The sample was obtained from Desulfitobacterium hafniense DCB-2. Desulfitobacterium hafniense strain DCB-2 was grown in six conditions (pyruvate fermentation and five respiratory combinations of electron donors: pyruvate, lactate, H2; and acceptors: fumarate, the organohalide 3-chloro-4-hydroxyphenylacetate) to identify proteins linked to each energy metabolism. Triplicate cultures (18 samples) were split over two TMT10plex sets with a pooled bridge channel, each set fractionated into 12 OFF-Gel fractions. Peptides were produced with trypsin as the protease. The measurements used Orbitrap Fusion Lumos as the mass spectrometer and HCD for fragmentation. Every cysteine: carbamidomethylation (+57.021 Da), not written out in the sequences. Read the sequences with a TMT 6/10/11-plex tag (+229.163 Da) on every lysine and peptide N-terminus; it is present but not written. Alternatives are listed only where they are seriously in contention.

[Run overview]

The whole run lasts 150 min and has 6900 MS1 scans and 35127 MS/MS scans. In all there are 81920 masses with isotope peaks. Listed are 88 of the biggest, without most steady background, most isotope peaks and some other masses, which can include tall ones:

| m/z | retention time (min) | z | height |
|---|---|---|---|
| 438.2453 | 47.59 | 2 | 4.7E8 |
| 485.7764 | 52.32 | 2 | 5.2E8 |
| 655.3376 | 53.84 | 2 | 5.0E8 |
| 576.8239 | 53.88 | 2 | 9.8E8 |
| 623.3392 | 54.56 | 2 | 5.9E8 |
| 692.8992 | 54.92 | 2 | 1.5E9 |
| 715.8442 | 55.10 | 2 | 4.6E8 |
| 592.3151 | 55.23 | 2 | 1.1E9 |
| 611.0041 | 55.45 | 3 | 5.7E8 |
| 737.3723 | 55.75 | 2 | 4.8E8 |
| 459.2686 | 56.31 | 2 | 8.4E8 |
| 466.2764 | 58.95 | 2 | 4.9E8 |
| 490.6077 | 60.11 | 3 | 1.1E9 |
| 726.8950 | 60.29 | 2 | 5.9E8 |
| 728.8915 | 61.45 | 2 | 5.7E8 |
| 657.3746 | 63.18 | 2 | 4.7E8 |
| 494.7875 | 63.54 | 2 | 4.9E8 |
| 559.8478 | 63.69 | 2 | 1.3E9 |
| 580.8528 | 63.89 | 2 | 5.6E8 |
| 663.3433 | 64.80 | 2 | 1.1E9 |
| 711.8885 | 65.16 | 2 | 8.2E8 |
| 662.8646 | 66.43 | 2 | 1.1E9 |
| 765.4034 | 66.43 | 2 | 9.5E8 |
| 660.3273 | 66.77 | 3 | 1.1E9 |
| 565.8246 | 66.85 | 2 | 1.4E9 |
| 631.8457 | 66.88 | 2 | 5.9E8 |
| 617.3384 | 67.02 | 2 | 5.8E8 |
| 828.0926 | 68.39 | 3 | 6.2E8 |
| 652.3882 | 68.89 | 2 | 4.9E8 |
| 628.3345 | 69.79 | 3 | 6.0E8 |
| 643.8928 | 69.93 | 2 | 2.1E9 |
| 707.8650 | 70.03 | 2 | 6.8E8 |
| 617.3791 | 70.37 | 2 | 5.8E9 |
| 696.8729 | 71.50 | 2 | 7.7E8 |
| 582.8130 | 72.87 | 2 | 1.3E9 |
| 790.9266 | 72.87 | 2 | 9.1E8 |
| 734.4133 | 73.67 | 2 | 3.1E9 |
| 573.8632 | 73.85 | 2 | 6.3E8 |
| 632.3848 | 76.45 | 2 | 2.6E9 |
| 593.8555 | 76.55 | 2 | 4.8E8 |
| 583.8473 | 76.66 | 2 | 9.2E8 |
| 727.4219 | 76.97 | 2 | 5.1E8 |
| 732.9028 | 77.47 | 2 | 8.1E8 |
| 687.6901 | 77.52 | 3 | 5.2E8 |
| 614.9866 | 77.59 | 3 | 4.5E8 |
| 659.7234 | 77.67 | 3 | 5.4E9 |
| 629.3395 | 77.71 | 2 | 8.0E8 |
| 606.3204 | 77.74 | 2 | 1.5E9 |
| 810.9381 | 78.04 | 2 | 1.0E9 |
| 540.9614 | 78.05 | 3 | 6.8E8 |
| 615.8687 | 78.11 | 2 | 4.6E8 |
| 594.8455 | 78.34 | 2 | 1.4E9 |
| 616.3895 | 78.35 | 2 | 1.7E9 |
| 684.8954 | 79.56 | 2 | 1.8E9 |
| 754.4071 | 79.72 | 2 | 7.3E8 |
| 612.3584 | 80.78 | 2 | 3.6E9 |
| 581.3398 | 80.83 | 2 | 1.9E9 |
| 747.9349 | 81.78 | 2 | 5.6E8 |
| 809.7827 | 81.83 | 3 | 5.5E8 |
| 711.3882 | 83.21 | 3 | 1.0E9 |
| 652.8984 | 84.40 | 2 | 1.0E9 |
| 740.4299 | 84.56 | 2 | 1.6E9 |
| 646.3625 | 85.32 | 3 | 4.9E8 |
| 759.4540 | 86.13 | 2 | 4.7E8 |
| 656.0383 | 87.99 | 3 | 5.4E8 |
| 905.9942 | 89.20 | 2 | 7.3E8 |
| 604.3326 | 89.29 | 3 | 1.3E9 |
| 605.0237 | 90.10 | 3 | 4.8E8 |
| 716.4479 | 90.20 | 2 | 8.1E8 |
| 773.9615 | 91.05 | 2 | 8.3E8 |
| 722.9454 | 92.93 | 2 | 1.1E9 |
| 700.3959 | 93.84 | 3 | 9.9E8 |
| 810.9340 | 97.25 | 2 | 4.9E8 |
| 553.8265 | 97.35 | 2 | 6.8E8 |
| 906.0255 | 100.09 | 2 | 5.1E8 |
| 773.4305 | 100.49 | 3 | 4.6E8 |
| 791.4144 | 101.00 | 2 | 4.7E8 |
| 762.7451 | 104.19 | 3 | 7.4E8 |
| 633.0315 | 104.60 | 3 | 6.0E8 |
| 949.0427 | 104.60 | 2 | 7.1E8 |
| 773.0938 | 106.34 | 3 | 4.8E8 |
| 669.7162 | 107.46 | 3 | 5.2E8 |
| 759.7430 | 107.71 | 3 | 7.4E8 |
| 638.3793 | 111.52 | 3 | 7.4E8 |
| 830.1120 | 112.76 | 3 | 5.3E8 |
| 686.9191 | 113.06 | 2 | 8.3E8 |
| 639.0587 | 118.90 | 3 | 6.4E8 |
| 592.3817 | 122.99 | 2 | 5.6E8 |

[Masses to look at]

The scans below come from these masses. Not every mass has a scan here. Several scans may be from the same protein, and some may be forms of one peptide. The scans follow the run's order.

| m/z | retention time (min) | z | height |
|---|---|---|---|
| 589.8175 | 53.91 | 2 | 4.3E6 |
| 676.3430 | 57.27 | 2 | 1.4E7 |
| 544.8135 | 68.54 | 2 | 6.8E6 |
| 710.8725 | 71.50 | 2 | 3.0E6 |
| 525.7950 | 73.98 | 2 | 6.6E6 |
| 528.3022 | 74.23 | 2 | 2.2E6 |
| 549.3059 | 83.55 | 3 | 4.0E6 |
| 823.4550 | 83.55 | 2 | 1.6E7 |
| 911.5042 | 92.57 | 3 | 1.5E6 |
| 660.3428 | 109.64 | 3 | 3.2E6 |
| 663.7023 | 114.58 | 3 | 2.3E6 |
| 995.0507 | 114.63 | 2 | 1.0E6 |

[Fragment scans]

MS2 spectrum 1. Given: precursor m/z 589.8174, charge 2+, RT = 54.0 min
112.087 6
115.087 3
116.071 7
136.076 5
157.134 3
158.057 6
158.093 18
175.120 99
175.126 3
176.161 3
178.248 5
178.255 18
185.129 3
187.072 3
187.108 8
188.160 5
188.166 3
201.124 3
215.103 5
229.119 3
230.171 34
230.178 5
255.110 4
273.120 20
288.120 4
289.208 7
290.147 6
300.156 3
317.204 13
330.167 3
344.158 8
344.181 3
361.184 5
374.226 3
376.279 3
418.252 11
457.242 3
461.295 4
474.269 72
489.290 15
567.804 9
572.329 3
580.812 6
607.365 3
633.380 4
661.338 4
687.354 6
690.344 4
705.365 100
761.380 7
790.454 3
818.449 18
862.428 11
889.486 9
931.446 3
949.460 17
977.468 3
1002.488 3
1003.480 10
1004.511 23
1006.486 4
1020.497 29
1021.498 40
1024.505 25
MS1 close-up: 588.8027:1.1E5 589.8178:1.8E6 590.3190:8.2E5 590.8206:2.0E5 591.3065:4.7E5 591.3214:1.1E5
Explained peaks: R-NH3 immonium (112.087) | int LA-CO (157.134) | y1-NH3 (158.093) | y1 (175.120) | int LA (185.129) | int AD (187.072) | int DL-CO (201.124) | int DL (229.119) | whole tag (230.171) | y2-NH3 (273.120) | int ATD (288.120) | a1 (289.208) | y2 (290.147) | int DLA (300.156) | b1 (317.204) | int TDL (330.167) | y3-NH3 (344.158) | y3 (361.184) | b2 (418.252) | y4-NH3 (457.242) | a3 (461.295) | y4 (474.269) | b3 (489.290) | b4-H2O (572.329) | p-H2O++ (580.812) | b5-H2O (687.354) | y6 (690.344) | b5 (705.365) | y7 (761.380) | a6 (790.454) | b6 (818.449) | y8 (862.428) | b7 (889.486) | b8 (1004.511)
Proposed peptides:
* STATDLADR (confidence 0.99)

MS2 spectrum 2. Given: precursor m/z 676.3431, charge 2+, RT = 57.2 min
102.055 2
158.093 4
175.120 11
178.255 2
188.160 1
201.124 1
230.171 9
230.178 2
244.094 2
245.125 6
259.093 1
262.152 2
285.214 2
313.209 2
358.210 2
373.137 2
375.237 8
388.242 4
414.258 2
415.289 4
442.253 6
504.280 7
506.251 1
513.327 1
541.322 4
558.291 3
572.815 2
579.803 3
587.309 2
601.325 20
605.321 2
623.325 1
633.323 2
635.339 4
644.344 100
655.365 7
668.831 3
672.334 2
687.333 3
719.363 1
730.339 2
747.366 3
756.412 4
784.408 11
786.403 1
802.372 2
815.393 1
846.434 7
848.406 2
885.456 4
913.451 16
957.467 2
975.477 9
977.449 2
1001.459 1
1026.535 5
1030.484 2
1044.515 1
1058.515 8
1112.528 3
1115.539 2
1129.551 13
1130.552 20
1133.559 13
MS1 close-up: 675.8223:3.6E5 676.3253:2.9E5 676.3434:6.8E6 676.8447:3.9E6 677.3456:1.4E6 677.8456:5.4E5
Explained peaks: E immonium (102.055) | y1-NH3 (158.093) | y1 (175.120) | whole tag (230.171) | y2-NH3 (245.125) | y2 (262.152) | y3-NH3 (358.210) | y3 (375.237) | b2-CH4SO (442.253) | y4 (504.280) | b2 (506.251) | b3-CH4SO (541.322) | b3-H2O (587.309) | b3 (605.321) | y5 (633.323) | p-CH4SO++ (644.344) | b4-CH4SO (655.365) | b4 (719.363) | y6-NH3 (730.339) | y6 (747.366) | b5-CH4SO (784.408) | y7 (846.434) | b5 (848.406) | b6-CH4SO (913.451) | y8-H2O (957.467) | y8 (975.477) | b6 (977.449) | b7-CH4SO (1026.535)
Proposed peptides:
* M[Oxidation]EVNEELSR (confidence 0.99)

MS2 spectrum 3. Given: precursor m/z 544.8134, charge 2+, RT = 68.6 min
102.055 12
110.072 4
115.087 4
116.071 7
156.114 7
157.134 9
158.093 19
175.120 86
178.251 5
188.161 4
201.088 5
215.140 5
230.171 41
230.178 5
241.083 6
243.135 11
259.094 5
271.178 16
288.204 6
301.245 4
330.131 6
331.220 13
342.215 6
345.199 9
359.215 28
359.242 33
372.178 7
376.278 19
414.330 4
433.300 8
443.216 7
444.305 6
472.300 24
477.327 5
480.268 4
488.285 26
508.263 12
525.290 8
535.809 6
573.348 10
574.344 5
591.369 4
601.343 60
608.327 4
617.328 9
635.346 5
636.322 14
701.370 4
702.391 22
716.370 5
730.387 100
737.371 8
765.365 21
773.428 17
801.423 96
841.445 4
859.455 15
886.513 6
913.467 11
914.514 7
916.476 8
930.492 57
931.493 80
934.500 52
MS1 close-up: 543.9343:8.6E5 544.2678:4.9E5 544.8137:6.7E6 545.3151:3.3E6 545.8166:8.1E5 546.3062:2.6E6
Explained peaks: E immonium (102.055) | y1-NH3 (158.093) | y1 (175.120) | int EA (201.088) | int LE-CO (215.140) | whole tag (230.171) | int EE-H2O (241.083) | int LE (243.135) | int EE (259.094) | y2-NH3 (271.178) | y2 (288.204) | int EEA (330.131) | a1 (331.220) | y3-NH3 (342.215) | b1 (359.215) | y3 (359.242) | int LEE (372.178) | int LEEA (443.216) | a2 (444.305) | b2 (472.300) | y4 (488.285) | p-H2O++ (535.809) | a3 (573.348) | b3 (601.343) | y5 (617.328) | a4 (702.391) | b4 (730.387) | a5 (773.428) | b5 (801.423) | a6 (886.513) | b6 (914.514)
Proposed peptides:
* ELEEAIR (confidence 0.99)

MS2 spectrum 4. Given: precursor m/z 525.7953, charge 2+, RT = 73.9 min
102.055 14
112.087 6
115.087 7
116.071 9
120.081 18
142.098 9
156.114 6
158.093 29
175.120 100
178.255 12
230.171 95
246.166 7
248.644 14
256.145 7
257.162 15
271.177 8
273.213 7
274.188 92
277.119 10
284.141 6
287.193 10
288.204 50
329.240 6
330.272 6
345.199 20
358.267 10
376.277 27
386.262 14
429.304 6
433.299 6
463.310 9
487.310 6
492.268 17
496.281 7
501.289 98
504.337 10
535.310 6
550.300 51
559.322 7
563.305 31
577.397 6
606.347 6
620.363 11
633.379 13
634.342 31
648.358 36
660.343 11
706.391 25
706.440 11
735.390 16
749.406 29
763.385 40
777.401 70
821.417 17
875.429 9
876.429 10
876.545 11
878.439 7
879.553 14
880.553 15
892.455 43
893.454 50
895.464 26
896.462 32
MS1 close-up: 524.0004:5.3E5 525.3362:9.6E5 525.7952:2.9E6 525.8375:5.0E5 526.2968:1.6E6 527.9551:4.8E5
Explained peaks: E immonium (102.055) | R-NH3 immonium (112.087) | F immonium (120.081) | y1-NH3 (158.093) | y1 (175.120) | whole tag (230.171) | y2-NH3 (257.162) | y2 (274.188) | b1 (287.193) | a2 (358.267) | b2 (386.262) | b3 (501.289) | y4 (550.300) | a4 (620.363) | b4 (648.358) | a5 (749.406) | b5 (777.401)
Proposed peptides:
* GVDFEVR (confidence 0.98)

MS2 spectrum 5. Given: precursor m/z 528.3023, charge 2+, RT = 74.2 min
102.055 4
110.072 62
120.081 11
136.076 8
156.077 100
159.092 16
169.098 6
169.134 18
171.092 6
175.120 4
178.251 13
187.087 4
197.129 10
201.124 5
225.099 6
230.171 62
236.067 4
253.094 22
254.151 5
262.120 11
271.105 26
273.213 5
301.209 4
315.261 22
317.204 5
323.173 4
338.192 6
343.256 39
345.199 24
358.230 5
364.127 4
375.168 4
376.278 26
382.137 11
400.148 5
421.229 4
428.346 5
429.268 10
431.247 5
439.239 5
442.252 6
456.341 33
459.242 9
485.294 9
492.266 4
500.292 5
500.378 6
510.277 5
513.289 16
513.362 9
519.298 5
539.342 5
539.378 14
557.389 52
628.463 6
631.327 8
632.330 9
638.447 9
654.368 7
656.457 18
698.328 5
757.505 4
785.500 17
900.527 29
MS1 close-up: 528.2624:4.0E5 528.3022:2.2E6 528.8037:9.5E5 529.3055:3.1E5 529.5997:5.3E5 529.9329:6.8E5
Explained peaks: E immonium (102.055) | H immonium (110.072) | y1 (156.077) | int TV (201.124) | whole tag (230.171) | y2-H2O (253.094) | y2 (271.105) | a1 (315.261) | b1 (343.256) | y3-H2O (382.137) | y3 (400.148) | a2 (428.346) | b2 (456.341) | p-H2O++ (519.298) | b3-H2O (539.378) | b3 (557.389) | a4 (628.463) | b4-H2O (638.447) | b4 (656.457) | a5 (757.505) | b5 (785.500) | b6 (900.527)
Proposed peptides:
* IITVEDH (confidence 0.99)

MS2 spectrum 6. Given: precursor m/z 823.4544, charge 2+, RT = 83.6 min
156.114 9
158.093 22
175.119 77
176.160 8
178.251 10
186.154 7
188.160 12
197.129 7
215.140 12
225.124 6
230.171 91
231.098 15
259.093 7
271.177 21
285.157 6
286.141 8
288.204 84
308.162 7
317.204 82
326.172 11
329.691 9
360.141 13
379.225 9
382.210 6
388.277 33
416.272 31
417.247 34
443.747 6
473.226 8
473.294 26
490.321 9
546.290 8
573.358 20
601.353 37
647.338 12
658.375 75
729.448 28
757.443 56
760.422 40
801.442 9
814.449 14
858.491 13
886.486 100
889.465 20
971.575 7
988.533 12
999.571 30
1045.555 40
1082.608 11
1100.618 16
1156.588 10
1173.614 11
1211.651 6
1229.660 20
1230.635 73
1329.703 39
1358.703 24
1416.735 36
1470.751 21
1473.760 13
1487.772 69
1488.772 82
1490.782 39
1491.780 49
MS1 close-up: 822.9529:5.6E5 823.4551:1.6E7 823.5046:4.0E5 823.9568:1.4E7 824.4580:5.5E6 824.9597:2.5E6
Explained peaks: y1-NH3 (158.093) | y1 (175.119) | int LT-H2O (197.129) | int LT (215.140) | whole tag (230.171) | int TE (231.098) | int EE (259.093) | y2-NH3 (271.177) | int VGQ (285.157) | int GVE (286.141) | y2 (288.204) | b1 (317.204) | int TEE (360.141) | a2 (388.277) | b2 (416.272) | y3 (417.247) | int ELTE (473.226) | b3 (473.294) | y4 (546.290) | a4 (573.358) | b4 (601.353) | y5 (647.338) | b5 (658.375) | a6 (729.448) | b6 (757.443) | y6 (760.422) | p-H2O++ (814.449) | a7 (858.491) | b7 (886.486) | y7 (889.465) | a8 (971.575) | y8 (988.533) | b8 (999.571) | y9 (1045.555) | b9-H2O (1082.608) | b9 (1100.618) | y10-NH3 (1156.588) | y10 (1173.614) | b10-H2O (1211.651) | b10 (1229.660) | y11 (1230.635) | y12 (1329.703) | b11 (1358.703)
Proposed peptides:
* SVGQGVELTEELR (confidence 0.99)

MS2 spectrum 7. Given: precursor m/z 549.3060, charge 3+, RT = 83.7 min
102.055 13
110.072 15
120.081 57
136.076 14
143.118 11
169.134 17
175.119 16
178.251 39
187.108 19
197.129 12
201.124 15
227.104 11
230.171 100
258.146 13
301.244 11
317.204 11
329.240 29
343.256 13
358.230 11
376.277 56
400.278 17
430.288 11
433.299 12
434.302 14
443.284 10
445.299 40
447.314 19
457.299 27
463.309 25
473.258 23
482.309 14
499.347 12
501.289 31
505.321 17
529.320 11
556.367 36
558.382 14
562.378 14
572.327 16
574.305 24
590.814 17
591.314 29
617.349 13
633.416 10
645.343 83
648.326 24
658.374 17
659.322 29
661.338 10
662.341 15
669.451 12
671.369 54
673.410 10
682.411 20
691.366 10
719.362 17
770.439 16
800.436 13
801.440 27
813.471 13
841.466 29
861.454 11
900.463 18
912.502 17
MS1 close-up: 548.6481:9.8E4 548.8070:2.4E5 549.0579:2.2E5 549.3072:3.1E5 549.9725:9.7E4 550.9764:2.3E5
The same neutral mass as scan 6, at another charge and at about the same time. Recurring here: scan 6's b1, b5 and y1.
Explained peaks: E immonium (102.055) | y1 (175.119) | whole tag (230.171) | b1 (317.204) | a3 (445.299) | b5 (658.374)
Proposed peptides:
* SVGQGVELTEELR (confidence 0.55)

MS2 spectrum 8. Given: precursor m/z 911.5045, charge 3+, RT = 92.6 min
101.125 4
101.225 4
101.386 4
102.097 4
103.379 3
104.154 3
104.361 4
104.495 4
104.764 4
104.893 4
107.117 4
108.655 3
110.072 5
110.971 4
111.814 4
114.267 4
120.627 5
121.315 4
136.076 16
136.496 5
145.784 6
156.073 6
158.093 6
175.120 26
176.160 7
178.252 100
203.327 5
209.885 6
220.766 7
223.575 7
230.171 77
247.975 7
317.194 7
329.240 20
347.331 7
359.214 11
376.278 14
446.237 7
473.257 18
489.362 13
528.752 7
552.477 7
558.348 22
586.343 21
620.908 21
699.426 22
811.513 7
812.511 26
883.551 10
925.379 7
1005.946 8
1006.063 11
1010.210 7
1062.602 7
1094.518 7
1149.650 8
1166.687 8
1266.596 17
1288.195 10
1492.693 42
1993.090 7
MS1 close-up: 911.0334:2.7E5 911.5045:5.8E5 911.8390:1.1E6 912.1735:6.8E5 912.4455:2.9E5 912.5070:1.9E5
Explained peaks: Y immonium (136.076) | y1-NH3 (158.093) | y1 (175.120) | whole tag (230.171) | y3 (317.194) | b1 (359.214) | y4 (446.237) | b2 (473.257) | a3 (558.348) | b3 (586.343) | b7++ (620.908) | b4 (699.426) | b5 (812.511) | b6 (883.551) | b14++ (1006.063) | b15++ (1062.602) | y9 (1094.518) | y11 (1266.596) | y13 (1492.693) | b14-H2O (1993.090)
Proposed peptides:
* ENLLLAKPEATNEELYEAAR (confidence 0.99)

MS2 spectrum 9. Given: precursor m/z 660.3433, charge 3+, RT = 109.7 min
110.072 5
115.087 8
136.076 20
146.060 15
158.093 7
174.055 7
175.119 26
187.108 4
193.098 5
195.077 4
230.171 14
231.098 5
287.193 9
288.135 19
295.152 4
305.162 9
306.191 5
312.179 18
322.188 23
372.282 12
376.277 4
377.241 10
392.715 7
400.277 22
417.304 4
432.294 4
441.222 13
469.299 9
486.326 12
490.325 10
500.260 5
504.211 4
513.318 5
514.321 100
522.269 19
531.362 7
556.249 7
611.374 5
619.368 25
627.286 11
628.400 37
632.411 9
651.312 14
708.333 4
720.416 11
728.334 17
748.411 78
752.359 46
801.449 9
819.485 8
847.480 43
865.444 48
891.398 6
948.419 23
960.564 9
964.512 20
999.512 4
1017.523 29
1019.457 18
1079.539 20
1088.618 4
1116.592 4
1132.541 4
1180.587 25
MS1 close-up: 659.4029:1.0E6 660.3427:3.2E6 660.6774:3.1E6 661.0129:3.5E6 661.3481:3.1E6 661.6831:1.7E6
Explained peaks: H immonium (110.072) | Y immonium (136.076) | y1-NH3 (158.093) | y1 (175.119) | whole tag (230.171) | y2-NH3 (295.152) | y2 (312.179) | b1 (377.241) | y3 (441.222) | b2 (490.325) | y4 (556.249) | b3 (619.368) | y5 (627.286) | a4 (720.416) | y6 (728.334) | b4 (748.411) | a5 (819.485) | b5 (847.480) | y7 (891.398) | y8 (948.419) | b6 (960.564) | y9 (1019.457) | b8 (1088.618) | y10 (1132.541)
Proposed peptides:
* FLEEVLAGYTADEHR (confidence 0.99)

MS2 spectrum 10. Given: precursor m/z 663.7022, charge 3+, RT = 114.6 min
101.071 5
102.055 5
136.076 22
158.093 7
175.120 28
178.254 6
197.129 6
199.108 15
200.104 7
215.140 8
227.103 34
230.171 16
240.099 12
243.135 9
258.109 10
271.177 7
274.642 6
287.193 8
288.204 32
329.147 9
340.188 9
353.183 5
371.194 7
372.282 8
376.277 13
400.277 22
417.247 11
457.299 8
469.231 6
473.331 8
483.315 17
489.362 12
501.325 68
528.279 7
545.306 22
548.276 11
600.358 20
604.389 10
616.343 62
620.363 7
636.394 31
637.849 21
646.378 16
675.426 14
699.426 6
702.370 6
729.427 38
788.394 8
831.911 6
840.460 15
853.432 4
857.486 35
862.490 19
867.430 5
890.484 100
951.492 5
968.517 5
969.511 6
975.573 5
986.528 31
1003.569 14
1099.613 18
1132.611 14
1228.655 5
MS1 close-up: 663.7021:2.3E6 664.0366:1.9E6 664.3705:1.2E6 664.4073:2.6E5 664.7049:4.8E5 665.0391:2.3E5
Explained peaks: Q immonium (101.071) | E immonium (102.055) | Y immonium (136.076) | y1-NH3 (158.093) | y1 (175.120) | int LT-H2O (197.129) | int PE-CO (199.108) | int AQ (200.104) | int LT (215.140) | int PE (227.103) | whole tag (230.171) | int EQ-H2O (240.099) | int EL (243.135) | int EQ (258.109) | y2-NH3 (271.177) | b1 (287.193) | y2 (288.204) | int AQE (329.147) | int PEL (340.188) | int LEQ-H2O (353.183) | int LEQ (371.194) | a2 (372.282) | b2 (400.277) | y3 (417.247) | int PELE (469.231) | a3 (473.331) | b3-H2O (483.315) | b3 (501.325) | y4-NH3 (528.279) | y4 (545.306) | y5 (616.343) | b4-H2O (646.378) | y6 (729.427) | y7-NH3 (840.460) | y7 (857.486) | a6 (862.490) | b6 (890.484) | y8-H2O (968.517) | y8-NH3 (969.511) | a7 (975.573) | y8 (986.528) | b7 (1003.569) | y9 (1099.613) | b8 (1132.611) | y10 (1228.655)
Proposed peptides:
* GLTYPELEQLAQEIR (confidence 0.99)

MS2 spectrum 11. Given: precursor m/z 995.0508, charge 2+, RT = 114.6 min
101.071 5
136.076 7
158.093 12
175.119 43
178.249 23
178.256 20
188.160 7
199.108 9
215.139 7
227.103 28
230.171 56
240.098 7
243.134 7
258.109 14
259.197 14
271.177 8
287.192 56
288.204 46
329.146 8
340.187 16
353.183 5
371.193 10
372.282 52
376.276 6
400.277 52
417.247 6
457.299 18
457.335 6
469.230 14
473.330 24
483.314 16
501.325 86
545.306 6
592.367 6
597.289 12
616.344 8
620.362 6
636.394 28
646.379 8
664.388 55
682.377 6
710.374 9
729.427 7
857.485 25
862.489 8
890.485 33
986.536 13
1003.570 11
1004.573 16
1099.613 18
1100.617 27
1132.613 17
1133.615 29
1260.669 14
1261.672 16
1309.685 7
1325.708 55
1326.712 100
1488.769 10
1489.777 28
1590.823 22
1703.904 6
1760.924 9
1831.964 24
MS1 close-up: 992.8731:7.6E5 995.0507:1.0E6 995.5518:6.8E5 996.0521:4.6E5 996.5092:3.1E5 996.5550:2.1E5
The same neutral mass as scan 10, at another charge and at about the same time. Shared peaks include that scan's y2, y3, y4, y5, y6, y7, y8 and y9.
Explained peaks: Q immonium (101.071) | Y immonium (136.076) | y1-NH3 (158.093) | y1 (175.119) | int PE-CO (199.108) | int LT (215.139) | int PE (227.103) | whole tag (230.171) | int EQ-H2O (240.098) | int EL (243.134) | int EQ (258.109) | a1 (259.197) | y2-NH3 (271.177) | b1 (287.192) | y2 (288.204) | int AQE (329.146) | int PEL (340.187) | int LEQ-H2O (353.183) | int LEQ (371.193) | a2 (372.282) | b2 (400.277) | y3 (417.247) | int PELE (469.230) | a3 (473.330) | b3-H2O (483.314) | b3 (501.325) | y4 (545.306) | int PELEQ (597.289) | y5 (616.344) | a4 (636.394) | b4-H2O (646.379) | b4 (664.388) | int PELEQL (710.374) | y6 (729.427) | y7 (857.485) | a6 (862.489) | b6 (890.485) | y8 (986.536) | b7 (1003.570) | y9 (1099.613) | b8 (1132.613) | b9 (1260.669) | b9 13C (1261.672) | y11 (1325.708) | y12 (1488.769)
Proposed peptides:
* GLTYPELEQLAQEIR (confidence 0.99)

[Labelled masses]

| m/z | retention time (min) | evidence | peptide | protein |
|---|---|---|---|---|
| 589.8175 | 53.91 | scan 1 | STATDLADR | Transcriptional regulator, MarR family (B8FVK9) |
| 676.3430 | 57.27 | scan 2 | M[Oxidation]EVNEELSR | Transcriptional regulator, MarR family (B8FVK9) |
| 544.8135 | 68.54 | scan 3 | ELEEAIR | Transcriptional regulator, MarR family (B8FVK9) |
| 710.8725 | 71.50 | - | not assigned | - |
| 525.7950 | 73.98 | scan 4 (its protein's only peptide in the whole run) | GVDFEVR | ABC transporter related (B8FPR5) (rests on one peptide) |
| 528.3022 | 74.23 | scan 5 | IITVEDH | dxs |
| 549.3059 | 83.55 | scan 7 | SVGQGVELTEELR (uncertain) | dxs, if the peptide is right |
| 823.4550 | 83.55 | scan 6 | SVGQGVELTEELR | dxs |
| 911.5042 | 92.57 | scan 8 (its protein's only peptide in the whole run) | ENLLLAKPEATNEELYEAAR | ABC transporter, CydDC cysteine exporter (CydDC-E) family, permease/ATP-binding protein CydC (B8G251) (rests on one peptide) |
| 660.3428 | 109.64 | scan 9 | FLEEVLAGYTADEHR | Transcriptional regulator, MarR family (B8FVK9) |
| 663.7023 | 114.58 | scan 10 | GLTYPELEQLAQEIR | dxs |
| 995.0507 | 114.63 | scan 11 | GLTYPELEQLAQEIR | dxs |

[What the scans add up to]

- Scans 1, 2, 3 and 9: 4 peptides of Transcriptional regulator, MarR family (Dhaf_4406, B8FVK9). These scans cover residues 1-16, 66-74 and 115-129 of its 168 residues.
- Scans 5, 6, 10 and 11: 3 peptides of 1-deoxy-D-xylulose-5-phosphate synthase (dxs, B8FQ45). These scans cover residues 15-29, 474-486 and 554-560 of its 631 residues. Scan 7 may belong here too.